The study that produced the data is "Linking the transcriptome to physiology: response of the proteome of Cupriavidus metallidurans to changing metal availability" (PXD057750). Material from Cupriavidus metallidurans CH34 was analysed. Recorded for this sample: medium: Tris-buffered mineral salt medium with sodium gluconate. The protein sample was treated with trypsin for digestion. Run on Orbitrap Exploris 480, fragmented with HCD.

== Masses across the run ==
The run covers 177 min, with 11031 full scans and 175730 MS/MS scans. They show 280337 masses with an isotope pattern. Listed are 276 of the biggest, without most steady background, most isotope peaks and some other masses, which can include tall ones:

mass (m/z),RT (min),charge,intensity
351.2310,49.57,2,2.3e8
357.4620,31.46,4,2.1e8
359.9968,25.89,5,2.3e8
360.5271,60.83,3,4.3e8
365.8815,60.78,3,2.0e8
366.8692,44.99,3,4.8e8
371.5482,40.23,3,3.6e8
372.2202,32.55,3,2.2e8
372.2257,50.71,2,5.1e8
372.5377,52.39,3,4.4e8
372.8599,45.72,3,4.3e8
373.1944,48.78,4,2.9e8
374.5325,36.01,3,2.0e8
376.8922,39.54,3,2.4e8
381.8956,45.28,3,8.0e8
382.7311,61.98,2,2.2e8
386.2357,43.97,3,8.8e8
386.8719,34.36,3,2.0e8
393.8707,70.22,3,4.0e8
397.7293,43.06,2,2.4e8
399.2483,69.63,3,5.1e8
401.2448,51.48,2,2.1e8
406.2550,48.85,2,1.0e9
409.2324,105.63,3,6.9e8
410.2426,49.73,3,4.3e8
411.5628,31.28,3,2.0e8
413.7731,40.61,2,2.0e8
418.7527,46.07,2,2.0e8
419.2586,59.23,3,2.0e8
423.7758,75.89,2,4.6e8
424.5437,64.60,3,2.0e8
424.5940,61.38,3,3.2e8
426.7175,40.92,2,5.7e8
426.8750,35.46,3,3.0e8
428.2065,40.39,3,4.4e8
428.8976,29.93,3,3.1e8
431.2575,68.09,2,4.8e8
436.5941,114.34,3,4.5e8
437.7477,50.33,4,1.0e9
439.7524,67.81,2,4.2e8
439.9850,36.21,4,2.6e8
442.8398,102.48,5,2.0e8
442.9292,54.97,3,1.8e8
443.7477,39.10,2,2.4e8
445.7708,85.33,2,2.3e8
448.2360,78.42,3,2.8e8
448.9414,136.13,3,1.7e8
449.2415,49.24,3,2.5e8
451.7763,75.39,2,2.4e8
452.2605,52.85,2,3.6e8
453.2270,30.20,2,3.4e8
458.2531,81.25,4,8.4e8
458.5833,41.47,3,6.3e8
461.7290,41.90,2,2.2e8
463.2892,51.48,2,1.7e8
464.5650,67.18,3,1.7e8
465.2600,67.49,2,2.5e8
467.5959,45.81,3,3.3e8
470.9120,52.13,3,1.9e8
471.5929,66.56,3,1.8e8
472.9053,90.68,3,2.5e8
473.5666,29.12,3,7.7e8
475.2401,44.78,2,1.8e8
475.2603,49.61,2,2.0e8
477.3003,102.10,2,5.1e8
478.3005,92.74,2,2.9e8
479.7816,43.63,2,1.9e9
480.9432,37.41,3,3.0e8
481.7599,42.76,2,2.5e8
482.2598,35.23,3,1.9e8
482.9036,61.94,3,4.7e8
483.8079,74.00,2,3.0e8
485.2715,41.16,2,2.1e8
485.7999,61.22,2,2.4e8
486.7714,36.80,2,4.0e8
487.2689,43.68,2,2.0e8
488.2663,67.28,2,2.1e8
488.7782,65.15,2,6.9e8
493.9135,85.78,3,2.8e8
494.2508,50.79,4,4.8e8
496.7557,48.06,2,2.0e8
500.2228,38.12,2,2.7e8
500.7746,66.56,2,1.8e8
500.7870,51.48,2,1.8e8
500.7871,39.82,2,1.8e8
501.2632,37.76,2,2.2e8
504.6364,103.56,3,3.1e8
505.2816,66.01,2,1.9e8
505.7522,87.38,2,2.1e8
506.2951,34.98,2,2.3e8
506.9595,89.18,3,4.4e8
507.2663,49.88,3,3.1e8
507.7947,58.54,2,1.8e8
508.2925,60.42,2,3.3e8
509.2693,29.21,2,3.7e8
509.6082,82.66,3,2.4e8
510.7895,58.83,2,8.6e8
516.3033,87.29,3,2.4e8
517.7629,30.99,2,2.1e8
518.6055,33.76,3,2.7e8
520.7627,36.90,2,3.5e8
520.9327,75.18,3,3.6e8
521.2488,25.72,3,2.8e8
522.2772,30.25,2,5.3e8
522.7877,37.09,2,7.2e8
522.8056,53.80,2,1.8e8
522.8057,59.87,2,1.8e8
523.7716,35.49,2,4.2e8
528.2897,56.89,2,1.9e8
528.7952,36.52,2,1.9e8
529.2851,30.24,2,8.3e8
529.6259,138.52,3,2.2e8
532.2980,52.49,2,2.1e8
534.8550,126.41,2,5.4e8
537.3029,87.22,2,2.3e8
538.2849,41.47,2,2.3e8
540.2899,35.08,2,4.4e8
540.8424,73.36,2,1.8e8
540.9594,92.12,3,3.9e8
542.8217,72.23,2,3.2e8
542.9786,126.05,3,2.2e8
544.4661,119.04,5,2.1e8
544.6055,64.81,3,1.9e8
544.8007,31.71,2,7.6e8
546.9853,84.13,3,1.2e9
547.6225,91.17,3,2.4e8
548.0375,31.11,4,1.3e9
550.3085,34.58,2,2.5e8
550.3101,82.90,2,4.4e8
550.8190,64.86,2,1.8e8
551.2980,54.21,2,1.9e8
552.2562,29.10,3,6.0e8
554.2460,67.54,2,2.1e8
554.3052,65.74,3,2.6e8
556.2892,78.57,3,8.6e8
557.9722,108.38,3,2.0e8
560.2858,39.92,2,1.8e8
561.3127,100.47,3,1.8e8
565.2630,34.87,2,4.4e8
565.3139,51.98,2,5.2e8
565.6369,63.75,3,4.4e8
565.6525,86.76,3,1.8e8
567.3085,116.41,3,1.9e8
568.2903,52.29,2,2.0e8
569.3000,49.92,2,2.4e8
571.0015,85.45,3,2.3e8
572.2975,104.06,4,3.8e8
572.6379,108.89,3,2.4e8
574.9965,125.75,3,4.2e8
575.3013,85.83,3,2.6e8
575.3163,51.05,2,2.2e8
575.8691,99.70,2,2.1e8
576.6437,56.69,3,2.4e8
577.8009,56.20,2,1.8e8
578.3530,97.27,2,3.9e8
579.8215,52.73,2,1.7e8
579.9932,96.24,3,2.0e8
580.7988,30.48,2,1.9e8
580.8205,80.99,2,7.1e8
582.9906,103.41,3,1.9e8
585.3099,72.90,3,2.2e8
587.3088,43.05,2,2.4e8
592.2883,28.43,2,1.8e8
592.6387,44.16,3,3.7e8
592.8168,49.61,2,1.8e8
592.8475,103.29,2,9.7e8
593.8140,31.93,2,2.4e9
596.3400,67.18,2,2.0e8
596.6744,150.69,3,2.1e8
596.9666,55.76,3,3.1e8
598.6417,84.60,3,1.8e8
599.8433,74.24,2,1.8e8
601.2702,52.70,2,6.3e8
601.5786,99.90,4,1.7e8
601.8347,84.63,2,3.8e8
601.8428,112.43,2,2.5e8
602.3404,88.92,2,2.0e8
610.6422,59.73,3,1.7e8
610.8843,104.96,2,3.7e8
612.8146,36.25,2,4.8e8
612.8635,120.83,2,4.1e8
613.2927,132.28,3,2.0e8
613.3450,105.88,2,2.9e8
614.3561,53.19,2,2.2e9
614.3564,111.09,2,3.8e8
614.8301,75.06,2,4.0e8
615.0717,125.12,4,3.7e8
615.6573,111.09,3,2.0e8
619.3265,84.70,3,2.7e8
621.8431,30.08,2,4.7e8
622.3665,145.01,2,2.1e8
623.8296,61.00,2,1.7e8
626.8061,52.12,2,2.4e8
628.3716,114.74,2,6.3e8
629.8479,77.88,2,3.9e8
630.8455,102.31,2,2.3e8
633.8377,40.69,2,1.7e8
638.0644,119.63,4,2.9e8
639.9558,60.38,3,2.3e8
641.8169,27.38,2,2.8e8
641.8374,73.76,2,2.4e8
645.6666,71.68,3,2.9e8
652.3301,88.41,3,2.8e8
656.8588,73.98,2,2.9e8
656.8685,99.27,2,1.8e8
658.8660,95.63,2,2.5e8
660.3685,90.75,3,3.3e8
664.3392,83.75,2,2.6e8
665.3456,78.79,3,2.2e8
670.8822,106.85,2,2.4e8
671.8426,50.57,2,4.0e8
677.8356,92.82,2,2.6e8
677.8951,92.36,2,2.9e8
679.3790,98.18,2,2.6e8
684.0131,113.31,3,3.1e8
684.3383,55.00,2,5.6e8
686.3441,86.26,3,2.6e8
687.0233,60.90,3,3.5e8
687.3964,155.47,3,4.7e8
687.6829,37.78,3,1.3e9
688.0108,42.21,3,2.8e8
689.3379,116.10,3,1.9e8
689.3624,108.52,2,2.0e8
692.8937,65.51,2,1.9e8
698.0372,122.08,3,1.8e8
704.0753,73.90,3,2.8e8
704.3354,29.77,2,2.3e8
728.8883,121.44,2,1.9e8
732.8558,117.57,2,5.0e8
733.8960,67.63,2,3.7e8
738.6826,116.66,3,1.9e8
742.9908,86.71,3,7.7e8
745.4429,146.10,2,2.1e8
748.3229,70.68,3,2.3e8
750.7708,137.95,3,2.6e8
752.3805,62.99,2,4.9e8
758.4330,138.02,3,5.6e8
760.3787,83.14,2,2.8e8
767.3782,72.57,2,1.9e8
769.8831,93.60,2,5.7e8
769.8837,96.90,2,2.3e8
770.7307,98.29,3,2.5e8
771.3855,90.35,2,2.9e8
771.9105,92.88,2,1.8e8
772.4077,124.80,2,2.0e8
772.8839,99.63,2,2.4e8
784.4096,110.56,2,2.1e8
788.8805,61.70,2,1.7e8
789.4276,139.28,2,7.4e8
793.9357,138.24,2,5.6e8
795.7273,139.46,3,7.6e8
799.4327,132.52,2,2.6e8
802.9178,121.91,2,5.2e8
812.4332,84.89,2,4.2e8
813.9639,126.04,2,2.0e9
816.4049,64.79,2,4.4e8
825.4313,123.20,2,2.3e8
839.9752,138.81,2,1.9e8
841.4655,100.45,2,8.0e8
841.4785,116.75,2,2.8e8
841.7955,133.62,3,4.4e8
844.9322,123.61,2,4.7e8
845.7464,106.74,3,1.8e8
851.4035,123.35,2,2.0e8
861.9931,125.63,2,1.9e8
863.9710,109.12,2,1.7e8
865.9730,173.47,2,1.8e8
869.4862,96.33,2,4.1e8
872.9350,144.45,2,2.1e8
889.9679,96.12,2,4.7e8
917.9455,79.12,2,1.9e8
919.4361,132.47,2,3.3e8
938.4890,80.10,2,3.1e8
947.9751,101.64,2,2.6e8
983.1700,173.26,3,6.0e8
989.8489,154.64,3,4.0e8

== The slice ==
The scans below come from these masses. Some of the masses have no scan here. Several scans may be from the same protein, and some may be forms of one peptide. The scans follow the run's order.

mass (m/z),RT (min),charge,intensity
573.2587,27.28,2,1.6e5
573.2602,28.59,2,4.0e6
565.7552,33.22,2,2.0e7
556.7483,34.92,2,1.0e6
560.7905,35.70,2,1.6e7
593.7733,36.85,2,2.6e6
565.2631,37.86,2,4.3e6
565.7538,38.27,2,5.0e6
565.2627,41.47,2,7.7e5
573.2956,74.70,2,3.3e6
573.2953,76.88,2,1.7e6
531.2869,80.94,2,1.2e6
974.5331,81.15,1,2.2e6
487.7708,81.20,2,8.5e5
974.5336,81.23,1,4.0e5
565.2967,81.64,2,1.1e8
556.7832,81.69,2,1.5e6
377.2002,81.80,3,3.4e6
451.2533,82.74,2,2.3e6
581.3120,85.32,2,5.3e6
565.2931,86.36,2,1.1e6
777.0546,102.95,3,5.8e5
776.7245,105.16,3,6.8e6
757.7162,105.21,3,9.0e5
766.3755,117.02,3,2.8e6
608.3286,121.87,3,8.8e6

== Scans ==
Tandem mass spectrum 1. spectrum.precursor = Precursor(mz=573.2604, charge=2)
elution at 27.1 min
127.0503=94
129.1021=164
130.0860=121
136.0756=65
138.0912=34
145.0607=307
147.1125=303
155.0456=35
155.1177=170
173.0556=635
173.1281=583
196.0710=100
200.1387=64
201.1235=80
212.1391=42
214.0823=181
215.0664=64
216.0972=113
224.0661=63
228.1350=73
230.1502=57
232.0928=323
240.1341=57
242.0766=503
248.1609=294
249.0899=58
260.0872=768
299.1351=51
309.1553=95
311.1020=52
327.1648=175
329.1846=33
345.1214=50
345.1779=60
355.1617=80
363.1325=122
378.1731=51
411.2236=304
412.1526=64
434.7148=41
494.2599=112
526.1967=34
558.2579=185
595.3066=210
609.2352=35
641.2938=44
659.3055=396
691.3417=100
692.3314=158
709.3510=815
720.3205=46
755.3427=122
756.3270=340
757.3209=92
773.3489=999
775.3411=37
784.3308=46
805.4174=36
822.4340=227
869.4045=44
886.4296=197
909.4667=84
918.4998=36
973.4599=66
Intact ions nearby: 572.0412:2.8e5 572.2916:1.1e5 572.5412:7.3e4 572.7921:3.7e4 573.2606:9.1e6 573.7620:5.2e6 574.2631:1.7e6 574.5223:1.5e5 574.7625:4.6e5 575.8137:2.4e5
Proposed sequence: DGSINTM(+15.99)YTK [99%]
From: Glutamate and aspartate transporter subunit periplasmic-binding component of ABC superfamily (gltI, Q1LRE1)
What each peak is:
m/z 147.11: y1
m/z 248.16: y2
m/z 411.22: y3
m/z 558.26: y4
m/z 659.31: y5
m/z 773.35: y6
m/z 886.43: y7
m/z 973.46: y8
m/z 173.06: b2
m/z 260.09: b3
m/z 129.10: y1-18
m/z 130.09: y1-17
m/z 230.15: y2-18
m/z 494.26: y4-64
m/z 595.31: y5-64
m/z 641.29: y5-18
m/z 709.35: y6-64
m/z 755.34: y6-18
m/z 756.33: y6-17
m/z 378.17: y6-18(2+)
m/z 822.43: y7-64
m/z 869.40: y7-17
m/z 434.71: y7-18(2+)
m/z 909.47: y8-64
m/z 155.05: b2-18
m/z 242.08: b3-18
m/z 355.16: b4-18
m/z 145.06: a2
m/z 232.09: a3
m/z 173.13: SI-28 internal
m/z 200.14: IN-28 internal
m/z 201.12: SI internal
m/z 216.10: NT internal
m/z 228.14: IN internal
m/z 249.09: TM(+15.99) internal
m/z 345.12: NTM(+15.99)-18 internal
m/z 363.13: NTM(+15.99) internal
m/z 412.15: TM(+15.99)Y internal
m/z 526.20: NTM(+15.99)Y internal
m/z 136.08: imm(Y)

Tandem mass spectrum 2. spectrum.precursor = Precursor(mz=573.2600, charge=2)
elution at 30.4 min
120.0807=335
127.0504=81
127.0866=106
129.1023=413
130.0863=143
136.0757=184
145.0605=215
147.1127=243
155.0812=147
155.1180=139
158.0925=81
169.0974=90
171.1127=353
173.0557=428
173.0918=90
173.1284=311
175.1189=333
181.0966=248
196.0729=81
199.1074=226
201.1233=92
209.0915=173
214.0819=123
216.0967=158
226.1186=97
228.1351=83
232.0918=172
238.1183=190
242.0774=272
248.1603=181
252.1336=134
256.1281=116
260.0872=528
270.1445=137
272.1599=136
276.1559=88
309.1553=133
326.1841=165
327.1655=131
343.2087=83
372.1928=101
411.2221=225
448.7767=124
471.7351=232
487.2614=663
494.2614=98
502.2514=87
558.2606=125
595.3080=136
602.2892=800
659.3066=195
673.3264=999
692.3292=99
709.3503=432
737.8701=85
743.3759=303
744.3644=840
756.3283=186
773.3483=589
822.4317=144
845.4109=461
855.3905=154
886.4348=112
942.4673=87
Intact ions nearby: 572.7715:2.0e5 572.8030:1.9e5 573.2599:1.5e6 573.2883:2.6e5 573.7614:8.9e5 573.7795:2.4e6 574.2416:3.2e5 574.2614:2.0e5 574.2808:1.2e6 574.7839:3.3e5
The same precursor as scan 1, but 3 min later. Recurring here: that scan's b3, y1, y2, y3, y4, y5, y6 and y7.
Proposed sequence: DGSINTM(+15.99)YTK [99%]
From: Glutamate and aspartate transporter subunit periplasmic-binding component of ABC superfamily (gltI, Q1LRE1)
What each peak is:
m/z 147.11: y1
m/z 248.16: y2
m/z 411.22: y3
m/z 558.26: y4
m/z 659.31: y5
m/z 773.35: y6
m/z 886.43: y7
m/z 173.06: b2
m/z 260.09: b3
m/z 129.10: y1-18
m/z 130.09: y1-17
m/z 494.26: y4-64
m/z 595.31: y5-64
m/z 709.35: y6-64
m/z 756.33: y6-17
m/z 822.43: y7-64
m/z 242.08: b3-18
m/z 145.06: a2
m/z 232.09: a3
m/z 136.08: imm(Y)

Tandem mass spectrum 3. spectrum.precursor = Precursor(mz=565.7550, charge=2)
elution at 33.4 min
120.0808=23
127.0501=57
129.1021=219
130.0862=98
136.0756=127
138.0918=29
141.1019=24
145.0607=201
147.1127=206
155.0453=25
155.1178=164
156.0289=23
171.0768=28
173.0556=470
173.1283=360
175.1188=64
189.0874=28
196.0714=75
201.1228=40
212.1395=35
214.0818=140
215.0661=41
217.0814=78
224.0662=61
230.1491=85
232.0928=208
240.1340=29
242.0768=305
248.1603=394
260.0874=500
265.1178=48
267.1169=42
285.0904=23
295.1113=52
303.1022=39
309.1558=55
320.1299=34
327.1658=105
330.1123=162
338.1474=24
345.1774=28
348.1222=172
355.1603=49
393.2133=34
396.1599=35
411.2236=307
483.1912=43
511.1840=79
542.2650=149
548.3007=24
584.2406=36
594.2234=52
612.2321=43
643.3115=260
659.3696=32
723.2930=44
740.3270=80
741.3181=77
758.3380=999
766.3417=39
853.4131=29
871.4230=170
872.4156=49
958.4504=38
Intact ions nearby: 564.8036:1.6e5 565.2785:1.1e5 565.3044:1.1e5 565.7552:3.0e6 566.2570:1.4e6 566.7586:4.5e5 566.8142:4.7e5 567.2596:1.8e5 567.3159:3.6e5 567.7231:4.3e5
Compared with scan 2, this peptide measures about 15.01 Da lighter. Recurring here: scan 2's b2, b3, y1, y2 and y3. Shifted by that mass: scan 2's y6 to 758.34, y7 to 871.42.
Proposed sequence: DGSIN(+0.98)TMYTK [99%]
From: Glutamate and aspartate transporter subunit periplasmic-binding component of ABC superfamily (gltI, Q1LRE1)
What each peak is:
m/z 147.11: y1
m/z 248.16: y2
m/z 411.22: y3
m/z 542.27: y4
m/z 643.31: y5
m/z 758.34: y6
m/z 871.42: y7
m/z 958.45: y8
m/z 173.06: b2
m/z 260.09: b3
m/z 129.10: y1-18
m/z 130.09: y1-17
m/z 230.15: y2-18
m/z 393.21: y3-18
m/z 740.33: y6-18
m/z 741.32: y6-17
m/z 853.41: y7-18
m/z 155.05: b2-18
m/z 242.08: b3-18
m/z 355.16: b4-18
m/z 145.06: a2
m/z 232.09: a3
m/z 173.13: SI-28 internal
m/z 189.09: N(+0.98)T-28 internal
m/z 201.12: SI internal
m/z 217.08: N(+0.98)T internal
m/z 265.12: YT internal
m/z 267.12: MY-28 internal
m/z 295.11: MY internal
m/z 330.11: N(+0.98)TM-18 internal
m/z 348.12: N(+0.98)TM internal
m/z 396.16: TMY internal
m/z 511.18: N(+0.98)TMY internal
m/z 136.08: imm(Y)

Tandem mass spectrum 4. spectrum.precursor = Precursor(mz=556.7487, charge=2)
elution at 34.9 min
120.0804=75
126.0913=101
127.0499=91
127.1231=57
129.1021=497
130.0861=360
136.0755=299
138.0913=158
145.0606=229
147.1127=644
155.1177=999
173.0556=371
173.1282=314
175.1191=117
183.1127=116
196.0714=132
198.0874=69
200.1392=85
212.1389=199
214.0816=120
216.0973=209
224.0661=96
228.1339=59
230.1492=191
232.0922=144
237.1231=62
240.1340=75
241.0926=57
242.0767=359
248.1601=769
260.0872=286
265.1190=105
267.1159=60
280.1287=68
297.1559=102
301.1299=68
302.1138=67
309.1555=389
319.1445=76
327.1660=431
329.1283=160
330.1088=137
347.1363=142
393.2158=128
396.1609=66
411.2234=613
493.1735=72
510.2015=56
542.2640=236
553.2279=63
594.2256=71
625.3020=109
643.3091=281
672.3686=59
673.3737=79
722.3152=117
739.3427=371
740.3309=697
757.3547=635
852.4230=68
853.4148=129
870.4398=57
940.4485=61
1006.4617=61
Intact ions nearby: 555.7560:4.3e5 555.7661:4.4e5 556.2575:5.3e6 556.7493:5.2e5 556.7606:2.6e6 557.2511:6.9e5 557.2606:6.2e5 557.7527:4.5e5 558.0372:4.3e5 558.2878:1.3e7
Relative to scan 3, this peptide measures about 18.01 Da lighter. Shared peaks include scan 3's b2, b3, y1, y2, y3, y4 and y5. Moved by the same mass: scan 3's y6 to 740.33, y7 to 853.41, y8 to 940.45.
Proposed sequence: DGSIN(-17.03)TMYTK [70%]; else another sequence or form [30%]
From: Glutamate and aspartate transporter subunit periplasmic-binding component of ABC superfamily (gltI, Q1LRE1), if the peptide is right
What each peak is:
m/z 147.11: y1
m/z 248.16: y2
m/z 411.22: y3
m/z 542.26: y4
m/z 643.31: y5
m/z 740.33: y6
m/z 853.41: y7
m/z 940.45: y8
m/z 173.06: b2
m/z 260.09: b3
m/z 129.10: y1-18
m/z 130.09: y1-17
m/z 230.15: y2-18
m/z 393.22: y3-18
m/z 625.30: y5-18
m/z 722.32: y6-18
m/z 242.08: b3-18
m/z 553.23: b6-18
m/z 145.06: a2
m/z 232.09: a3
m/z 237.12: YT-28 internal
m/z 265.12: YT internal
m/z 330.11: N(-17.03)TM internal
m/z 396.16: TMY internal
m/z 493.17: N(-17.03)TMY internal
m/z 136.08: imm(Y)

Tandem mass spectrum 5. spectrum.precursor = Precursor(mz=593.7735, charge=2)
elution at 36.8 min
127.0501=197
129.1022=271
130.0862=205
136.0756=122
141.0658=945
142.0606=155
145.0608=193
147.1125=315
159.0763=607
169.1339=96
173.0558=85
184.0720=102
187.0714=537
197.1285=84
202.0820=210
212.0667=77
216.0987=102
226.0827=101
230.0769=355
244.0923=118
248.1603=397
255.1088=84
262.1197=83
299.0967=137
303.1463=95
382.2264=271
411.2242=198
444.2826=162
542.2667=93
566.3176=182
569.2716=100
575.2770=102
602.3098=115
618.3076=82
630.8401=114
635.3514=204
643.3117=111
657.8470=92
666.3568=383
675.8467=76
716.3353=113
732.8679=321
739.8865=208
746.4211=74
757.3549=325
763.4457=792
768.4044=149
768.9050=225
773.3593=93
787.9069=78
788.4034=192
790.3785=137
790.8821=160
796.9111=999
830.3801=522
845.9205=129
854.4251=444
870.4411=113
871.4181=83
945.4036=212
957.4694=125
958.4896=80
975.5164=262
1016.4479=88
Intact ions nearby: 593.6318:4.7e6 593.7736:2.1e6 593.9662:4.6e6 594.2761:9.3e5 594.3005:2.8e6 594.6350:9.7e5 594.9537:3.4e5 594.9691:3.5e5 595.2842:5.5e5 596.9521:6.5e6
Compared with scan 1, this peptide measures about 41.03 Da heavier. The peaks in common include that scan's y1, y2 and y3.
Proposed sequence: (+57.02)-DGSINTMYTK [70%]; else D(+57.02)GSINTMYTK [15%]
Localization is not certain.
From: Glutamate and aspartate transporter subunit periplasmic-binding component of ABC superfamily (gltI, Q1LRE1)
What each peak is for the leading candidate:
m/z 147.11: y1
m/z 248.16: y2
m/z 411.22: y3
m/z 542.27: y4
m/z 643.31: y5
m/z 757.35: y6
m/z 870.44: y7
m/z 957.47: y8
m/z 173.06: b1
m/z 230.08: b2
m/z 129.10: y1-18
m/z 130.09: y1-17
m/z 212.07: b2-18
m/z 299.10: b3-18
m/z 145.06: a1
m/z 202.08: a2
m/z 136.08: imm(Y)

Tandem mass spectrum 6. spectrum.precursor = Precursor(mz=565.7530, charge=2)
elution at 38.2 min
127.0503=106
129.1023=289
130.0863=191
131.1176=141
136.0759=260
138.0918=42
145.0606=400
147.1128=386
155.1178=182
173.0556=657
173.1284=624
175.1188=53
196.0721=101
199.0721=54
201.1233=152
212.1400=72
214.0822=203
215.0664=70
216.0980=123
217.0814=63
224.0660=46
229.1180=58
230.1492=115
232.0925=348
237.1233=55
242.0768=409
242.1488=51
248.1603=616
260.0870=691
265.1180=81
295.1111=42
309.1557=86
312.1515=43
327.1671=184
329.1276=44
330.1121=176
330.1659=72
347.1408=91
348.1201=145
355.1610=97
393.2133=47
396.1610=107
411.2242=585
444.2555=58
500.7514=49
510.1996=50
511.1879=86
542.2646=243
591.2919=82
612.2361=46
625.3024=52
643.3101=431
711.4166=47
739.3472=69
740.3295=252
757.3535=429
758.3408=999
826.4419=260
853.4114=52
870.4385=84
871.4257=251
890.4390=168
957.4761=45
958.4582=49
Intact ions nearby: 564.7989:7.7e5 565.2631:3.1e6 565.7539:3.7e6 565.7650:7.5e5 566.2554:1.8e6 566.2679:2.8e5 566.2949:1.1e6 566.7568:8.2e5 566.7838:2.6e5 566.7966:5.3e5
The same precursor as scan 3, but 5 min later. Recurring here: scan 3's y1, y2, y3, y4, y5, y6, y7 and y8.
Proposed sequence: DGSIN(+0.98)TMYTK [95%]
From: Glutamate and aspartate transporter subunit periplasmic-binding component of ABC superfamily (gltI, Q1LRE1)
What each peak is:
m/z 147.11: y1
m/z 248.16: y2
m/z 411.22: y3
m/z 542.26: y4
m/z 643.31: y5
m/z 758.34: y6
m/z 871.43: y7
m/z 958.46: y8
m/z 173.06: b2
m/z 260.09: b3
m/z 129.10: y1-18
m/z 130.09: y1-17
m/z 230.15: y2-18
m/z 393.21: y3-18
m/z 625.30: y5-18
m/z 740.33: y6-18
m/z 853.41: y7-18
m/z 242.08: b3-18
m/z 355.16: b4-18
m/z 145.06: a2
m/z 232.09: a3
m/z 173.13: SI-28 internal
m/z 199.07: N(+0.98)T-18 internal
m/z 201.12: SI internal
m/z 217.08: N(+0.98)T internal
m/z 229.12: IN(+0.98) internal
m/z 237.12: YT-28 internal
m/z 265.12: YT internal
m/z 295.11: MY internal
m/z 330.11: N(+0.98)TM-18 internal
m/z 330.17: IN(+0.98)T internal
m/z 348.12: N(+0.98)TM internal
m/z 396.16: TMY internal
m/z 511.19: N(+0.98)TMY internal
m/z 136.08: imm(Y)

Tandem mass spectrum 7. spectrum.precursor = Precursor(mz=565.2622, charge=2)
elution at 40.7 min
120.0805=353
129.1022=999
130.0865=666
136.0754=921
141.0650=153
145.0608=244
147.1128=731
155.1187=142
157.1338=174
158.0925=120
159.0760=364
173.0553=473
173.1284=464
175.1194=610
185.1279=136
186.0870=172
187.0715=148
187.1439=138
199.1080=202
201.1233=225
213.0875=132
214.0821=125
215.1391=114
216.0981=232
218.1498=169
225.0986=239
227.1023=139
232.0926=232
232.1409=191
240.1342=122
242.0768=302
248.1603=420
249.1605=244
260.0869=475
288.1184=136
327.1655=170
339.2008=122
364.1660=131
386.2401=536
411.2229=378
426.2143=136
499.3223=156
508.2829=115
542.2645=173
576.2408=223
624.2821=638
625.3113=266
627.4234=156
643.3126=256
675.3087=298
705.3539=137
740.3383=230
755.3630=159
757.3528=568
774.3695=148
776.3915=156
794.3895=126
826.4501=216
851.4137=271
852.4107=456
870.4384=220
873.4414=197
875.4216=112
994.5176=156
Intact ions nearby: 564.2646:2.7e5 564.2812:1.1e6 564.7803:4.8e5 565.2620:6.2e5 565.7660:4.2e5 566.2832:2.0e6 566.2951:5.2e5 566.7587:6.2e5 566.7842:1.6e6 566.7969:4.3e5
Against scan 6, the neutral mass is about 0.98 Da lighter. Recurring here: scan 6's b2, b3, y1, y2, y3, y4 and y5. Shifted by that mass: scan 6's y6 to 757.35, y7 to 870.44.
Proposed sequence: DGSINTMYTK [99%]
From: Glutamate and aspartate transporter subunit periplasmic-binding component of ABC superfamily (gltI, Q1LRE1)
What each peak is:
m/z 147.11: y1
m/z 248.16: y2
m/z 411.22: y3
m/z 542.26: y4
m/z 643.31: y5
m/z 757.35: y6
m/z 870.44: y7
m/z 173.06: b2
m/z 260.09: b3
m/z 129.10: y1-18
m/z 130.09: y1-17
m/z 242.08: b3-18
m/z 145.06: a2
m/z 232.09: a3
m/z 136.08: imm(Y)

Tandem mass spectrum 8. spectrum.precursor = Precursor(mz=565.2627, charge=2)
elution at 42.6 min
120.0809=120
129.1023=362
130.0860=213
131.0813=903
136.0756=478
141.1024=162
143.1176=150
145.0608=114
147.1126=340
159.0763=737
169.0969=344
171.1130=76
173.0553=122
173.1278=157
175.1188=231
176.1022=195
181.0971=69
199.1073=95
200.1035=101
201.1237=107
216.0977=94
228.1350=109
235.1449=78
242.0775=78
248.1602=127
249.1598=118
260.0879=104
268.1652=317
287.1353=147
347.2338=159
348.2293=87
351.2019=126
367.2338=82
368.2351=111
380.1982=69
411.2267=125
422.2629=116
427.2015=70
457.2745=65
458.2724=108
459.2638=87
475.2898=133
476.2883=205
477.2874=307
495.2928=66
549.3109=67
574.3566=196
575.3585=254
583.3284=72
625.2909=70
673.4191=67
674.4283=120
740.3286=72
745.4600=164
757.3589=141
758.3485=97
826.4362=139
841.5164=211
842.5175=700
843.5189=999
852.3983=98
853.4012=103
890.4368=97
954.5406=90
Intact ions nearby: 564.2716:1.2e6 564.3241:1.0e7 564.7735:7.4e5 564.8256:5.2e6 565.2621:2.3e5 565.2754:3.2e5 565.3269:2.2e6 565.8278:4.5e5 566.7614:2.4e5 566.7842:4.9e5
The same precursor as scan 7, but 2 min later. The peaks in common include that scan's b2, b3, y1, y2, y3 and y6.
Proposed sequence: DGSINTMYTK [99%]
From: Glutamate and aspartate transporter subunit periplasmic-binding component of ABC superfamily (gltI, Q1LRE1)
What each peak is:
m/z 147.11: y1
m/z 248.16: y2
m/z 411.23: y3
m/z 757.36: y6
m/z 173.06: b2
m/z 260.09: b3
m/z 129.10: y1-18
m/z 130.09: y1-17
m/z 740.33: y6-17
m/z 242.08: b3-18
m/z 145.06: a2
m/z 136.08: imm(Y)
Probable co-eluting peptide: SAQPAVVQSLK (2+), giving b2 159.08, b3 287.14, y4 475.29, y5 574.36, y8 841.52

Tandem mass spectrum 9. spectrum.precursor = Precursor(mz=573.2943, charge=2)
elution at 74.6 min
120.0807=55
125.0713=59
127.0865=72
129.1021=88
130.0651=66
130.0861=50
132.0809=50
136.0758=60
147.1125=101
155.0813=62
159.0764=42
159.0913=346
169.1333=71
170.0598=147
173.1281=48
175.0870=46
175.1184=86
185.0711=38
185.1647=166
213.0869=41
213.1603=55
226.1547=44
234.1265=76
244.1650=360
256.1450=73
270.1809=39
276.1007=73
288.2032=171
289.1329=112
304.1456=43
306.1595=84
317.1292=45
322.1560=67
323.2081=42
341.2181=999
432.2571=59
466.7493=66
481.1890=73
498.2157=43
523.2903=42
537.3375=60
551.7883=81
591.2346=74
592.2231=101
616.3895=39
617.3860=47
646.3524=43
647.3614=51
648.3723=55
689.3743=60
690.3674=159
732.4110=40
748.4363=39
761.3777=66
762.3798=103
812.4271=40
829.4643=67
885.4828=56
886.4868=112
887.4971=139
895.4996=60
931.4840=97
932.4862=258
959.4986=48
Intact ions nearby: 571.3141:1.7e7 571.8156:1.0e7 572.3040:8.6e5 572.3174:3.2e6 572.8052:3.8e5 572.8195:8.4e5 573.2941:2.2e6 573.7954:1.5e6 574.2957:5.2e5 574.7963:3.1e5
Proposed sequence: WFM(+15.99)QPVPPK [99%]
From: Glutamate and aspartate transporter subunit periplasmic-binding component of ABC superfamily (gltI, Q1LRE1)
What each peak is:
m/z 147.11: y1
m/z 244.17: y2
m/z 341.22: y3
m/z 537.34: y5
m/z 812.43: y7
m/z 959.50: y8
m/z 481.19: b3
m/z 129.10: y1-18
m/z 130.09: y1-17
m/z 226.15: y2-18
m/z 323.21: y3-18
m/z 648.37: y6-17
m/z 748.44: y7-64
m/z 895.50: y8-64
m/z 591.23: b4-18
m/z 592.22: b4-17
m/z 306.16: a2
m/z 120.08: imm(F)
m/z 159.09: imm(W)

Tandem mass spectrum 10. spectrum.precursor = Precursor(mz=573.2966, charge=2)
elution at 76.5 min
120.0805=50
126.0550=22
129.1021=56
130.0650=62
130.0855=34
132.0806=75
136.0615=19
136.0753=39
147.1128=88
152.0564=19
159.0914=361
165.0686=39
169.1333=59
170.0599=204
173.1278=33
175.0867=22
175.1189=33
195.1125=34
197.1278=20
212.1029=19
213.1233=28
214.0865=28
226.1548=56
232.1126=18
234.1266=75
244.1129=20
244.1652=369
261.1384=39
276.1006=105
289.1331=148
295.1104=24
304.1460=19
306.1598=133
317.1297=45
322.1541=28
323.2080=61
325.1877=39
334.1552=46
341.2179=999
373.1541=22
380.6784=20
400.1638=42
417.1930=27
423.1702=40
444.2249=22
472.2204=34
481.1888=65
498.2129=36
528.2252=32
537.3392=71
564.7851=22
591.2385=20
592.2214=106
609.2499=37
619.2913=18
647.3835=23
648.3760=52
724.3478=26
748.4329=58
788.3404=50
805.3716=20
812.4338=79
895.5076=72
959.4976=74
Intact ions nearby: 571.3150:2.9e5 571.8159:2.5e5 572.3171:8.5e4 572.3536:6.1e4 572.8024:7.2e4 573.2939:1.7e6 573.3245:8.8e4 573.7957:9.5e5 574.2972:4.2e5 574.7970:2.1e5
The same precursor as scan 9, but 2 min later. Recurring here: that scan's b3, y1, y2, y3, y5, y7 and y8.
Proposed sequence: WFM(+15.99)QPVPPK [99%]
From: Glutamate and aspartate transporter subunit periplasmic-binding component of ABC superfamily (gltI, Q1LRE1)
What each peak is:
m/z 147.11: y1
m/z 244.17: y2
m/z 341.22: y3
m/z 537.34: y5
m/z 812.43: y7
m/z 959.50: y8
m/z 334.16: b2
m/z 481.19: b3
m/z 609.25: b4
m/z 805.37: b6
m/z 129.10: y1-18
m/z 130.09: y1-17
m/z 226.15: y2-18
m/z 323.21: y3-18
m/z 648.38: y6-17
m/z 748.43: y7-64
m/z 895.51: y8-64
m/z 417.19: b3-64
m/z 591.24: b4-18
m/z 592.22: b4-17
m/z 788.34: b6-17
m/z 306.16: a2
m/z 564.79: prec-17(2+)
m/z 169.13: PV-28 internal
m/z 195.11: PP internal
m/z 197.13: PV internal
m/z 276.10: M(+15.99)Q internal
m/z 295.11: FM(+15.99) internal
m/z 325.19: QPV internal
m/z 373.15: M(+15.99)QP internal
m/z 423.17: FM(+15.99)Q internal
m/z 472.22: M(+15.99)QPV internal
m/z 120.08: imm(F)
m/z 159.09: imm(W)

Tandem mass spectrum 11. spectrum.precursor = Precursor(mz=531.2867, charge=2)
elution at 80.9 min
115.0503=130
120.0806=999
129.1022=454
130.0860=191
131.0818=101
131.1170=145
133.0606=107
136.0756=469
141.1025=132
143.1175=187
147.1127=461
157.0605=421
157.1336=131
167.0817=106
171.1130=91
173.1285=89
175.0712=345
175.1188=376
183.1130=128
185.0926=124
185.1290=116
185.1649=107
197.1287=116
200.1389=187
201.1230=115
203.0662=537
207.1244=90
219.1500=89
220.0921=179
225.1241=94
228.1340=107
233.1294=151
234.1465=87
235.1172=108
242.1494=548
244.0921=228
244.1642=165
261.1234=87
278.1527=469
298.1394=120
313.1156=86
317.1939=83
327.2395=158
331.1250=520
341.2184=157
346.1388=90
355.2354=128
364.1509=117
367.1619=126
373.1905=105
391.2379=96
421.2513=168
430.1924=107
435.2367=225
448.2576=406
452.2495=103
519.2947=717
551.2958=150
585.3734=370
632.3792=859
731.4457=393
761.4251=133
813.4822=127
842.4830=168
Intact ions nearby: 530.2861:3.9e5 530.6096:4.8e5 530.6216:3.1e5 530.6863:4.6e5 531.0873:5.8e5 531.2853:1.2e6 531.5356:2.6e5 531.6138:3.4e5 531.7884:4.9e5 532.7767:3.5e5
Proposed sequence: SDQVIAGLMK [99%]
From: Glutamate and aspartate transporter subunit periplasmic-binding component of ABC superfamily (gltI, Q1LRE1)
What each peak is:
m/z 147.11: y1
m/z 278.15: y2
m/z 391.24: y3
m/z 448.26: y4
m/z 519.29: y5
m/z 632.38: y6
m/z 731.45: y7
m/z 203.07: b2
m/z 331.13: b3
m/z 430.19: b4
m/z 129.10: y1-18
m/z 130.09: y1-17
m/z 261.12: y2-17
m/z 842.48: y8-17
m/z 313.12: b3-18
m/z 175.07: a2
m/z 242.15: IAG internal
m/z 341.22: QVI internal
m/z 355.24: IAGL internal
m/z 373.19: AGLM internal

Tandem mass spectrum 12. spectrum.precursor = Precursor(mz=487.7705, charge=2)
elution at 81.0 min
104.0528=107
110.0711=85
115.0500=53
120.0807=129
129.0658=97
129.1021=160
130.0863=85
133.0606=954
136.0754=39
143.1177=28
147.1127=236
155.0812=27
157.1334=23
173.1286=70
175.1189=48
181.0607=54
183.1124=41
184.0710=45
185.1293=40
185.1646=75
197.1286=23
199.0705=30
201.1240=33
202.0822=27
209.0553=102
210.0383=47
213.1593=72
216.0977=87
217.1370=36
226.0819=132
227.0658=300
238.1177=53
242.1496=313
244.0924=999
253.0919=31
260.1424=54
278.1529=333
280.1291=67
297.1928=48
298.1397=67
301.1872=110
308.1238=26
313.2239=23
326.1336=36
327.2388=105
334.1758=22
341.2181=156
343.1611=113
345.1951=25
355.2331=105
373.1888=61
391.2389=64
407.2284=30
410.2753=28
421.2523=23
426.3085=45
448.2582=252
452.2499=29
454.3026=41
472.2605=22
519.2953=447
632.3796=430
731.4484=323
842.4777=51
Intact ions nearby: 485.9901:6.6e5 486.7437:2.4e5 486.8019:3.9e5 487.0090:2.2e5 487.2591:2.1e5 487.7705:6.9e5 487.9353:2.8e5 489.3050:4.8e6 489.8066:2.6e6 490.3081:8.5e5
Against scan 11, this peptide measures about 87.03 Da lighter. Shared peaks include scan 11's y1, y2, y3, y4, y5, y6 and y7. Shifted by that mass: that scan's b3 to 244.09 (b2 here), b4 to 343.16 (b3 here).
Proposed sequence: DQVIAGLMK [99%]
From: Glutamate and aspartate transporter subunit periplasmic-binding component of ABC superfamily (gltI, Q1LRE1)
What each peak is:
m/z 147.11: y1
m/z 278.15: y2
m/z 391.24: y3
m/z 448.26: y4
m/z 519.30: y5
m/z 632.38: y6
m/z 731.45: y7
m/z 244.09: b2
m/z 343.16: b3
m/z 129.10: y1-18
m/z 130.09: y1-17
m/z 260.14: y2-18
m/z 842.48: y8-17
m/z 226.08: b2-18
m/z 227.07: b2-17
m/z 326.13: b3-17
m/z 216.10: a2
m/z 129.07: AG internal
m/z 157.13: IA-28 internal
m/z 185.13: IA internal
m/z 185.16: VI-28 internal
m/z 213.16: VI internal
m/z 242.15: IAG internal
m/z 341.22: QVI internal
m/z 355.23: IAGL internal
m/z 373.19: AGLM internal
m/z 104.05: imm(M)

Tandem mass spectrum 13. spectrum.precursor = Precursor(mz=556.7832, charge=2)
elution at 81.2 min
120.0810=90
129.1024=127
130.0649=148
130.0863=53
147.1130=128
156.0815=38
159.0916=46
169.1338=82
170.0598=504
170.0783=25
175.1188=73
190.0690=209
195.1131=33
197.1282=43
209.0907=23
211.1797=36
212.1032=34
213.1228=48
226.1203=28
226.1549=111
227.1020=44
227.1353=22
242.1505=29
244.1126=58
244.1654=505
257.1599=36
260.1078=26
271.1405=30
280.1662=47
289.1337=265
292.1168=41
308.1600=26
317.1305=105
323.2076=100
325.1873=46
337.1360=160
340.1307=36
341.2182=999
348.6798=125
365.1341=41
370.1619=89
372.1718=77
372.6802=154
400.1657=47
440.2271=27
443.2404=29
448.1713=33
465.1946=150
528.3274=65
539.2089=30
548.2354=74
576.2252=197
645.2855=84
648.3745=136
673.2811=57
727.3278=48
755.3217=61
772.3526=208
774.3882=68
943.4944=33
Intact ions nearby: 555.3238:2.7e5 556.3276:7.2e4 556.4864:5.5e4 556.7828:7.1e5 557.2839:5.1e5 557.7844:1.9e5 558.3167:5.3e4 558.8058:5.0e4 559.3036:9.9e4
Proposed sequence: unknown

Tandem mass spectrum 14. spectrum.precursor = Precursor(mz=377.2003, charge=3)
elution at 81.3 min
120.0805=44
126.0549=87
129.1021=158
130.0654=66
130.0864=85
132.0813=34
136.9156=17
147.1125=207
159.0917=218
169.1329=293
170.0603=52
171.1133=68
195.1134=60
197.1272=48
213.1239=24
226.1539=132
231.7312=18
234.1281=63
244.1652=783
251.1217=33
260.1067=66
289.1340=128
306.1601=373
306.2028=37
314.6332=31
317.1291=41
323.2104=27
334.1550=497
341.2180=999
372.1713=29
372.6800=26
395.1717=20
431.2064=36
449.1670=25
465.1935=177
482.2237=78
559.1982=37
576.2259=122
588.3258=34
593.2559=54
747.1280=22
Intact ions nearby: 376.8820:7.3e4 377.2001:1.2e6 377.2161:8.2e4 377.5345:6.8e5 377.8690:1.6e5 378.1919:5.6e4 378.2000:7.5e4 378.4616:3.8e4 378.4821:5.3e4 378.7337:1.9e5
Compared with scan 9, this peptide measures about 15.99 Da lighter. Recurring here: that scan's y1, y2 and y3. Moved by the same mass: that scan's b3 to 465.19.
Proposed sequence: WFMQPVPPK [99%]
From: Glutamate and aspartate transporter subunit periplasmic-binding component of ABC superfamily (gltI, Q1LRE1)
What each peak is:
m/z 147.11: y1
m/z 244.17: y2
m/z 341.22: y3
m/z 171.11: y3(2+)
m/z 334.16: b2
m/z 465.19: b3
m/z 593.26: b4
m/z 129.10: y1-18
m/z 130.09: y1-17
m/z 226.15: y2-18
m/z 576.23: b4-17
m/z 306.16: a2
m/z 169.13: PV-28 internal
m/z 195.11: PP internal
m/z 197.13: PV internal
m/z 260.11: MQ internal
m/z 120.08: imm(F)
m/z 159.09: imm(W)

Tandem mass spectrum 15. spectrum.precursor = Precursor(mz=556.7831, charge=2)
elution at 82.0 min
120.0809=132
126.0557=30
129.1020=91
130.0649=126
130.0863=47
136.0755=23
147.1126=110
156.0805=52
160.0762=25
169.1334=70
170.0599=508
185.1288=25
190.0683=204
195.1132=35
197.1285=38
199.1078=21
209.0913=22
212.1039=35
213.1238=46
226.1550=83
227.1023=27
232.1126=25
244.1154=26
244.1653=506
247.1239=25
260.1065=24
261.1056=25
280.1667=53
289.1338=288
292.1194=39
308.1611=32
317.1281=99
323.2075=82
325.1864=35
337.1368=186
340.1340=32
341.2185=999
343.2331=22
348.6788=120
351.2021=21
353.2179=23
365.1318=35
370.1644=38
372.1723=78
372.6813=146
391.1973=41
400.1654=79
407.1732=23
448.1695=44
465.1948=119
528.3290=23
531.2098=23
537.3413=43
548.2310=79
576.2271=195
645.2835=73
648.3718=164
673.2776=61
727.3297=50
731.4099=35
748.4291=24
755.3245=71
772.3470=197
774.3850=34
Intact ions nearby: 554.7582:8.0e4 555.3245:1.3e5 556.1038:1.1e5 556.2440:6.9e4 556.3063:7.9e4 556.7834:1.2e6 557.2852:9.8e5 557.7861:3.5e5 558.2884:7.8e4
Compared with scan 14, this peptide measures about 17.03 Da lighter. The peaks in common include scan 14's b3, y1, y2 and y3. Moved by the same mass: that scan's b4 to 576.23.
Proposed sequence: WFMQ(-17.03)PVPPK [75%]; else another sequence or form [25%]
From: Glutamate and aspartate transporter subunit periplasmic-binding component of ABC superfamily (gltI, Q1LRE1), if the peptide is right
What each peak is:
m/z 147.11: y1
m/z 244.17: y2
m/z 341.22: y3
m/z 537.34: y5
m/z 648.37: y6
m/z 465.19: b3
m/z 576.23: b4
m/z 673.28: b5
m/z 772.35: b6
m/z 129.10: y1-18
m/z 130.09: y1-17
m/z 226.16: y2-18
m/z 323.21: y3-18
m/z 755.32: b6-17
m/z 548.23: a4
m/z 645.28: a5
m/z 169.13: PV-28 internal
m/z 195.11: PP internal
m/z 197.13: PV internal
m/z 209.09: Q(-17.03)P internal
m/z 308.16: Q(-17.03)PV internal
m/z 340.13: MQ(-17.03)P internal
m/z 120.08: imm(F)

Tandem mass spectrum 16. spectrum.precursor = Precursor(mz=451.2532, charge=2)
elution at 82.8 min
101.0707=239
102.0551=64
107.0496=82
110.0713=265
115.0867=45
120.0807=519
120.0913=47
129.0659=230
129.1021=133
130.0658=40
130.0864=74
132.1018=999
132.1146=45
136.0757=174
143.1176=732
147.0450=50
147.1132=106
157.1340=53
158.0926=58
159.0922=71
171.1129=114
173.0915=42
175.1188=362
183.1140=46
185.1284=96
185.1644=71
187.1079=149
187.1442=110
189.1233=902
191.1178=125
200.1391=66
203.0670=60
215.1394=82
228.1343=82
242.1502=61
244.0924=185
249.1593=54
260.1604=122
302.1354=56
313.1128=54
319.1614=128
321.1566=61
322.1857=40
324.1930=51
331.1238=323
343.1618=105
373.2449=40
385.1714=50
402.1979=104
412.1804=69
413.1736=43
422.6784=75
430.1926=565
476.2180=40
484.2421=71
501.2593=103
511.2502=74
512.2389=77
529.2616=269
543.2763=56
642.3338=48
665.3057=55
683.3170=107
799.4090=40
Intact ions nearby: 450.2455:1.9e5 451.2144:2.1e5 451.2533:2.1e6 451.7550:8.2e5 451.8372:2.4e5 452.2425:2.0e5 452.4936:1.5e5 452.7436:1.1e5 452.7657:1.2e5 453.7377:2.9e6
Proposed sequence: VSDQVIAGL [99%]
From: Glutamate and aspartate transporter subunit periplasmic-binding component of ABC superfamily (gltI, Q1LRE1)
What each peak is:
m/z 132.10: y1
m/z 189.12: y2
m/z 260.16: y3
m/z 373.24: y4
m/z 187.11: b2
m/z 302.14: b3
m/z 430.19: b4
m/z 529.26: b5
m/z 171.11: y2-18
m/z 242.15: y3-18
m/z 412.18: b4-18
m/z 511.25: b5-18
m/z 512.24: b5-17
m/z 402.20: a4
m/z 313.11: SDQ-18 internal
m/z 331.12: SDQ internal
m/z 343.16: DQV internal
m/z 101.07: imm(Q)

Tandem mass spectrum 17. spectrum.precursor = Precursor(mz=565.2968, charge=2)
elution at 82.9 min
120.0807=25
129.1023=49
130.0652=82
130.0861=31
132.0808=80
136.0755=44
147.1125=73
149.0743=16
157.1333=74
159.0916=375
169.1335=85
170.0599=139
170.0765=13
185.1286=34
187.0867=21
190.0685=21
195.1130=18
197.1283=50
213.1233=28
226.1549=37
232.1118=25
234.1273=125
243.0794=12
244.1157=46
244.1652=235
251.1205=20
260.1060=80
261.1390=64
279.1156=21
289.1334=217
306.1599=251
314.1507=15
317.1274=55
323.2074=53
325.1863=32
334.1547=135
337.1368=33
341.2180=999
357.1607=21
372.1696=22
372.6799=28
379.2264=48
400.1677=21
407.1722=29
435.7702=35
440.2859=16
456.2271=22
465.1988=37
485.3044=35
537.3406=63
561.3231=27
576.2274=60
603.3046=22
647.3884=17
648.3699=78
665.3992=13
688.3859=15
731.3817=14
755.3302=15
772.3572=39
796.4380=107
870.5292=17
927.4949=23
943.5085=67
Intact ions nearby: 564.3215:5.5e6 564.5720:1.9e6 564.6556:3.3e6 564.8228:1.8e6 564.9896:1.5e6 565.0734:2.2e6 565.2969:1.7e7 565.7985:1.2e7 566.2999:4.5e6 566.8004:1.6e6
Same neutral mass as scan 14, in a different charge state, but 2 min later. The peaks in common include scan 14's b2, b3, y1, y2 and y3.
Proposed sequence: WFMQPVPPK [99%]
From: Glutamate and aspartate transporter subunit periplasmic-binding component of ABC superfamily (gltI, Q1LRE1)
What each peak is:
m/z 147.11: y1
m/z 244.17: y2
m/z 341.22: y3
m/z 440.29: y4
m/z 537.34: y5
m/z 665.40: y6
m/z 796.44: y7
m/z 943.51: y8
m/z 334.15: b2
m/z 465.20: b3
m/z 129.10: y1-18
m/z 130.09: y1-17
m/z 226.15: y2-18
m/z 323.21: y3-18
m/z 648.37: y6-17
m/z 576.23: b4-17
m/z 306.16: a2
m/z 169.13: PV-28 internal
m/z 195.11: PP internal
m/z 197.13: PV internal
m/z 232.11: MQ-28 internal
m/z 251.12: FM-28 internal
m/z 260.11: MQ internal
m/z 279.12: FM internal
m/z 325.19: QPV internal
m/z 357.16: MQP internal
m/z 407.17: FMQ internal
m/z 456.23: MQPV internal
m/z 120.08: imm(F)
m/z 159.09: imm(W)

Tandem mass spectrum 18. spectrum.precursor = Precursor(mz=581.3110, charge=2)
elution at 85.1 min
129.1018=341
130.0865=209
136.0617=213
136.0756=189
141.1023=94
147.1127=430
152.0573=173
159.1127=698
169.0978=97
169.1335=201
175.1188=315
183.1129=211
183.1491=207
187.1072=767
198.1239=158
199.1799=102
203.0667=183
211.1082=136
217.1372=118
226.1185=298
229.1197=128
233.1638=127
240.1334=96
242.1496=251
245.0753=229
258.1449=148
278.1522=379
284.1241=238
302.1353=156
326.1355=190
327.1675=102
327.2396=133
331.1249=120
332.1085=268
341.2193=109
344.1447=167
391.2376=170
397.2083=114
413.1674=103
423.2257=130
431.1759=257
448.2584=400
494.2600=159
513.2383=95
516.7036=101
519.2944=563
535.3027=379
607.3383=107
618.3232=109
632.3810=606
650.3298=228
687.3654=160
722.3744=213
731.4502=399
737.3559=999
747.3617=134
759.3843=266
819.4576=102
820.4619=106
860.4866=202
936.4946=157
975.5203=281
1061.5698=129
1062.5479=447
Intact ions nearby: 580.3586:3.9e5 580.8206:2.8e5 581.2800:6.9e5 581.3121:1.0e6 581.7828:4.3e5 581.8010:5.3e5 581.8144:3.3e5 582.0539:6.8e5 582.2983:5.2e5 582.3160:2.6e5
Against scan 11, this peptide measures about 100.05 Da heavier. Shared peaks include that scan's y1, y2, y3, y4, y5, y6 and y7. Shifted by that mass: scan 11's b3 to 431.18 (b4 here).
Proposed sequence: VSDQ(+0.98)VIAGLMK [99%]
From: Glutamate and aspartate transporter subunit periplasmic-binding component of ABC superfamily (gltI, Q1LRE1)
What each peak is:
m/z 147.11: y1
m/z 278.15: y2
m/z 391.24: y3
m/z 448.26: y4
m/z 519.29: y5
m/z 632.38: y6
m/z 731.45: y7
m/z 860.49: y8
m/z 975.52: y9
m/z 1062.55: y10
m/z 187.11: b2
m/z 302.14: b3
m/z 431.18: b4
m/z 129.10: y1-18
m/z 130.09: y1-17
m/z 169.10: b2-18
m/z 284.12: b3-18
m/z 413.17: b4-18
m/z 159.11: a2
m/z 203.07: SD internal
m/z 229.12: Q(+0.98)V internal
m/z 242.15: IAG internal
m/z 245.08: DQ(+0.98) internal
m/z 332.11: SDQ(+0.98) internal
m/z 341.22: VIAG internal
m/z 344.14: DQ(+0.98)V internal

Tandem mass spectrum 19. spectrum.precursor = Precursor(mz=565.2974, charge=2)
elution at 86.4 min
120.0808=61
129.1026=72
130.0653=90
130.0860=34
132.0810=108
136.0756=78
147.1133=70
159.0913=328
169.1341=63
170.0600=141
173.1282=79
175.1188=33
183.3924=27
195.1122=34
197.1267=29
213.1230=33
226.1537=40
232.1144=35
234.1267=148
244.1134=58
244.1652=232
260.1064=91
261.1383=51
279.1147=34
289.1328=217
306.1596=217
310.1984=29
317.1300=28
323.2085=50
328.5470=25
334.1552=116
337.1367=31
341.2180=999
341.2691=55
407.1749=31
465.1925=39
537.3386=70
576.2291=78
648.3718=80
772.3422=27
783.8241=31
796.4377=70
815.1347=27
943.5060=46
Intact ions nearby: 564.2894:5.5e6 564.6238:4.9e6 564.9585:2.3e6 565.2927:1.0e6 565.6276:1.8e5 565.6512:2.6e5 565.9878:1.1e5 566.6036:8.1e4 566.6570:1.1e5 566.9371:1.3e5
The same neutral mass as scan 14, at another charge, but 5 min later. Recurring here: scan 14's b2, b3, y1, y2 and y3.
Proposed sequence: WFMQPVPPK [99%]
From: Glutamate and aspartate transporter subunit periplasmic-binding component of ABC superfamily (gltI, Q1LRE1)
What each peak is:
m/z 147.11: y1
m/z 244.17: y2
m/z 341.22: y3
m/z 537.34: y5
m/z 796.44: y7
m/z 943.51: y8
m/z 334.16: b2
m/z 465.19: b3
m/z 129.10: y1-18
m/z 130.09: y1-17
m/z 226.15: y2-18
m/z 323.21: y3-18
m/z 648.37: y6-17
m/z 576.23: b4-17
m/z 772.34: b6-17
m/z 306.16: a2
m/z 169.13: PV-28 internal
m/z 195.11: PP internal
m/z 197.13: PV internal
m/z 260.11: MQ internal
m/z 279.11: FM internal
m/z 407.17: FMQ internal
m/z 120.08: imm(F)
m/z 159.09: imm(W)

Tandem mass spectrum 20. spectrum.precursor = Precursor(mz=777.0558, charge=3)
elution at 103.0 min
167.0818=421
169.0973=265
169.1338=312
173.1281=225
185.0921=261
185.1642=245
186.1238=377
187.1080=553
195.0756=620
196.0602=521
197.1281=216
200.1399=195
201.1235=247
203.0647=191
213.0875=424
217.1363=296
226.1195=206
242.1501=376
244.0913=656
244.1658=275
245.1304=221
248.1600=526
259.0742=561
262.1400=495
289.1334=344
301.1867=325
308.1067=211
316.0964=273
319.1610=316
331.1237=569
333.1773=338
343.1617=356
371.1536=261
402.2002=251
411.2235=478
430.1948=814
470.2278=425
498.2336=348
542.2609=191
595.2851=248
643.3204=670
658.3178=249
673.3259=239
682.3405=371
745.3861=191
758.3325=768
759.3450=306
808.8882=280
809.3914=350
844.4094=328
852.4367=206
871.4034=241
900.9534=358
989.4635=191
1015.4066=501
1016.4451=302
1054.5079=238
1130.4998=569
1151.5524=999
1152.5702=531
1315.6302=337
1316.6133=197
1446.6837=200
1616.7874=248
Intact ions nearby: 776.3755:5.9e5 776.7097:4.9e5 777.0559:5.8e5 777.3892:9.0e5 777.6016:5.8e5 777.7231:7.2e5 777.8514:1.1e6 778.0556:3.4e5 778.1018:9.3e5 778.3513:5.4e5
Relative to scan 7, this peptide measures about 1199.64 Da heavier. Recurring here: scan 7's y2, y3, y4 and y5.
Proposed sequence: VSDQVIAGLMK(+58.01)DGSINTMYTK [65%]; else another sequence or form [35%]
From: Glutamate and aspartate transporter subunit periplasmic-binding component of ABC superfamily (gltI, Q1LRE1), if the peptide is right
What each peak is:
m/z 248.16: y2
m/z 411.22: y3
m/z 542.26: y4
m/z 643.32: y5
m/z 658.32: y11(2+)
m/z 1446.68: y12
m/z 1616.79: y14
m/z 808.89: y14(2+)
m/z 844.41: y15(2+)
m/z 900.95: y16(2+)
m/z 187.11: b2
m/z 430.19: b4
m/z 1315.63: b12
m/z 852.44: y7-18
m/z 470.23: y8-18(2+)
m/z 169.10: b2-18
m/z 402.20: a4
m/z 242.15: IAG internal
m/z 331.12: SDQ internal
m/z 343.16: DQV internal
m/z 809.39: y14(2+)+i

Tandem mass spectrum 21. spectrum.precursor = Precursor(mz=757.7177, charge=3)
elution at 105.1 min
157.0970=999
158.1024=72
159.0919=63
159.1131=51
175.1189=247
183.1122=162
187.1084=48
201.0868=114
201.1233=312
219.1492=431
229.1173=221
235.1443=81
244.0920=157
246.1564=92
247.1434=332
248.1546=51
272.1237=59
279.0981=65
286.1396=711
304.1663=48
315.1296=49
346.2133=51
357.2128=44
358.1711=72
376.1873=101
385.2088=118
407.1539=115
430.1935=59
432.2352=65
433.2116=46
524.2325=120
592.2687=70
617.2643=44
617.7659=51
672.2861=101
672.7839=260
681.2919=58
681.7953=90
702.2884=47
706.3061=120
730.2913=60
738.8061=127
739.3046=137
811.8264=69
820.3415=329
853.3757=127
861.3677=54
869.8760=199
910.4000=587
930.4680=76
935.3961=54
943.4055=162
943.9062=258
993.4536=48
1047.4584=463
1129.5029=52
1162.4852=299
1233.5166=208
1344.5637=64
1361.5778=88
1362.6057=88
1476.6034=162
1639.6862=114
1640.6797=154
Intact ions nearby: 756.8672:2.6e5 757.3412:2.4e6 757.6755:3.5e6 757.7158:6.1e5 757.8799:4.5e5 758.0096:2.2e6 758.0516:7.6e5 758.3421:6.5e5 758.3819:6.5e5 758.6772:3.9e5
Proposed sequence: VSDQVIAGLMKDGSINTMYTK [60%]; else another sequence or form [40%]
From: Glutamate and aspartate transporter subunit periplasmic-binding component of ABC superfamily (gltI, Q1LRE1), if the peptide is right
What each peak is:
m/z 1129.50: y10
m/z 187.11: b2
m/z 430.19: b4
m/z 159.11: a2
Probable co-eluting peptide: GVEVFVYDQADHGFNC(+57.02)WAR (3+), giving b2 157.10, y1 175.12, y2 246.16, b3 286.14, b4 385.21, y3 432.24, y4 592.27, y5 706.31, y6 853.38, y7 910.40, y8 1047.46, y9 1162.49, y10 1233.52, y11 1361.58, y12 1476.60

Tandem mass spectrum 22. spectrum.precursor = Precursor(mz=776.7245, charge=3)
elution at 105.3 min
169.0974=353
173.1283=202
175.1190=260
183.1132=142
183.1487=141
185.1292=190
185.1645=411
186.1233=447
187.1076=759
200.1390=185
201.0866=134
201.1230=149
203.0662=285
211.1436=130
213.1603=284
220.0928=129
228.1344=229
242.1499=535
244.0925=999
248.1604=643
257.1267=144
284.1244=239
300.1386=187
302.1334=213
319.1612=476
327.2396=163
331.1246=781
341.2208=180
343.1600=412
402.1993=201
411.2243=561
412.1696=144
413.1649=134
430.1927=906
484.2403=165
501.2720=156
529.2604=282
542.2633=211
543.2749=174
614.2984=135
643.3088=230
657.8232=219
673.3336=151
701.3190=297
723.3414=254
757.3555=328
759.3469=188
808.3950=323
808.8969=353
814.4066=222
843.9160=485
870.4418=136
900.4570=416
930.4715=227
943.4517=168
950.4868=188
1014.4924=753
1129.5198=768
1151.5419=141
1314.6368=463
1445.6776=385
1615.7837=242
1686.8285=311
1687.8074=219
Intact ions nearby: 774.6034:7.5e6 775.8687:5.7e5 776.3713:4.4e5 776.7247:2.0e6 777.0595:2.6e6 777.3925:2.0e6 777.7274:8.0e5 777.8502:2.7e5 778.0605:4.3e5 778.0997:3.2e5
Relative to scan 8, this peptide measures about 1198.64 Da heavier. Shared peaks include that scan's y2, y3 and y6.
Proposed sequence: VSDQVIAGLMK(+57.02)DGSINTMYTK [90%]
From: Glutamate and aspartate transporter subunit periplasmic-binding component of ABC superfamily (gltI, Q1LRE1)
What each peak is:
m/z 248.16: y2
m/z 411.22: y3
m/z 542.26: y4
m/z 643.31: y5
m/z 757.36: y6
m/z 870.44: y7
m/z 1014.49: y9
m/z 1129.52: y10
m/z 1314.64: y11
m/z 657.82: y11(2+)
m/z 1445.68: y12
m/z 723.34: y12(2+)
m/z 1615.78: y14
m/z 808.40: y14(2+)
m/z 1686.83: y15
m/z 843.92: y15(2+)
m/z 900.46: y16(2+)
m/z 187.11: b2
m/z 302.13: b3
m/z 430.19: b4
m/z 529.26: b5
m/z 169.10: b2-18
m/z 284.12: b3-18
m/z 413.16: b4-17
m/z 402.20: a4
m/z 173.13: SI-28 internal
m/z 183.11: SI-18 internal
m/z 185.13: IA internal
m/z 185.16: VI-28 internal
m/z 200.14: QV-28 internal
m/z 201.12: SI internal
m/z 203.07: SD internal
m/z 213.16: VI internal
m/z 228.13: QV internal
m/z 242.15: IAG internal
m/z 244.09: DQ internal
m/z 331.12: SDQ internal
m/z 341.22: QVI internal
m/z 343.16: DQV internal
m/z 808.90: y14(2+)+i

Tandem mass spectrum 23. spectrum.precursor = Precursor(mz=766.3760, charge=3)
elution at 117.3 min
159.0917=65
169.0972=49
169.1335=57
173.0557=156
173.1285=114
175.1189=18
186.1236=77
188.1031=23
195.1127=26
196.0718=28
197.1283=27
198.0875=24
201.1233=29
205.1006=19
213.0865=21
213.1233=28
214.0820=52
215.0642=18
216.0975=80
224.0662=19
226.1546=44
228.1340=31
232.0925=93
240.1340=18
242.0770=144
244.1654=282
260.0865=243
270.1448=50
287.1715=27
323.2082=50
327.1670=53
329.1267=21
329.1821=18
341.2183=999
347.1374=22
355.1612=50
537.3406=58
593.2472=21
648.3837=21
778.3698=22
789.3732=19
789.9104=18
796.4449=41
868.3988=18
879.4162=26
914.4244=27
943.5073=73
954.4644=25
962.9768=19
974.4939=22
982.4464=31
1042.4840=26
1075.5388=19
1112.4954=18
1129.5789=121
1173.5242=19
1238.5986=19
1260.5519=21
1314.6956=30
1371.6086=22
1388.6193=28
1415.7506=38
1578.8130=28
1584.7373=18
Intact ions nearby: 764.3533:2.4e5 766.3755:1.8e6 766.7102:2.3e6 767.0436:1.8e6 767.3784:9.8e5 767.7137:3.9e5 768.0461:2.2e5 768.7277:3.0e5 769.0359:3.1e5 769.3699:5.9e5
Relative to scan 19, this peptide measures about 1167.53 Da heavier. Recurring here: scan 19's y2, y3, y5, y7 and y8.
Proposed sequence: DGSINTMYTK(+57.02)WFMQPVPPK [90%]
From: Glutamate and aspartate transporter subunit periplasmic-binding component of ABC superfamily (gltI, Q1LRE1)
What each peak is:
m/z 244.17: y2
m/z 341.22: y3
m/z 537.34: y5
m/z 796.44: y7
m/z 943.51: y8
m/z 1129.58: y9
m/z 1314.70: y10
m/z 1415.75: y11
m/z 1578.81: y12
m/z 789.91: y12(2+)
m/z 962.98: y15(2+)
m/z 173.06: b2
m/z 260.09: b3
m/z 226.15: y2-18
m/z 323.21: y3-18
m/z 954.46: y15-17(2+)
m/z 242.08: b3-18
m/z 355.16: b4-18
m/z 232.09: a3
m/z 169.13: PV-28 internal
m/z 173.13: SI-28 internal
m/z 188.10: NT-28 internal
m/z 195.11: PP internal
m/z 197.13: PV internal
m/z 198.09: NT-18 internal
m/z 201.12: SI internal
m/z 216.10: NT internal
m/z 228.13: IN internal
m/z 287.17: TK(+57.02) internal
m/z 329.13: NTM-18 internal
m/z 329.18: INT internal
m/z 347.14: NTM internal
m/z 159.09: imm(W)

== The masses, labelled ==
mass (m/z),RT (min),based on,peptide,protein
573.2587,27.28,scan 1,DGSINTM(+15.99)YTK,gltI
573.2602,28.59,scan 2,DGSINTM(+15.99)YTK,gltI
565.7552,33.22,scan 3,DGSIN(+0.98)TMYTK,gltI
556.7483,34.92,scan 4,DGSIN(-17.03)TMYTK (uncertain),"gltI, if the peptide is right"
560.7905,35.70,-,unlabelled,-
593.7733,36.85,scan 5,(+57.02)-DGSINTMYTK (site uncertain),gltI
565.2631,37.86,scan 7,DGSINTMYTK,gltI
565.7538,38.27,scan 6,DGSIN(+0.98)TMYTK,gltI
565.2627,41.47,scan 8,DGSINTMYTK,gltI
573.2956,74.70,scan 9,WFM(+15.99)QPVPPK,gltI
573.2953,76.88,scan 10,WFM(+15.99)QPVPPK,gltI
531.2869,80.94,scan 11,SDQVIAGLMK,gltI
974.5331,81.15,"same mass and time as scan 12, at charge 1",DQVIAGLMK,gltI
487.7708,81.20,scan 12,DQVIAGLMK,gltI
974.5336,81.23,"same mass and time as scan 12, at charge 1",DQVIAGLMK,gltI
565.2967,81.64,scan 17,WFMQPVPPK,gltI
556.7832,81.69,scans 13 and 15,WFMQ(-17.03)PVPPK (uncertain),"gltI, if the peptide is right"
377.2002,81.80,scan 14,WFMQPVPPK,gltI
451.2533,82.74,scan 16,VSDQVIAGL,gltI
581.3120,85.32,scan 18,VSDQ(+0.98)VIAGLMK,gltI
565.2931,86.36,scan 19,WFMQPVPPK,gltI
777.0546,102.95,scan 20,VSDQVIAGLMK(+58.01)DGSINTMYTK (uncertain),"gltI, if the peptide is right"
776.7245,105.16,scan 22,VSDQVIAGLMK(+57.02)DGSINTMYTK,gltI
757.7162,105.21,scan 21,VSDQVIAGLMKDGSINTMYTK (uncertain),"gltI, if the peptide is right"
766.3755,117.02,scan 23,DGSINTMYTK(+57.02)WFMQPVPPK,gltI
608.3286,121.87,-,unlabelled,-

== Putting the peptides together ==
- Scans 1, 2, 3, 5, 6, 7, 8, 9, 10, 11, 12, 14, 16, 17, 18, 19, 22 and 23: 8 peptides of Glutamate and aspartate transporter subunit periplasmic-binding component of ABC superfamily (gltI, Q1LRE1). These scans cover residues 245-274 of its 299 residues. Scans 4, 15, 20 and 21 may belong here too.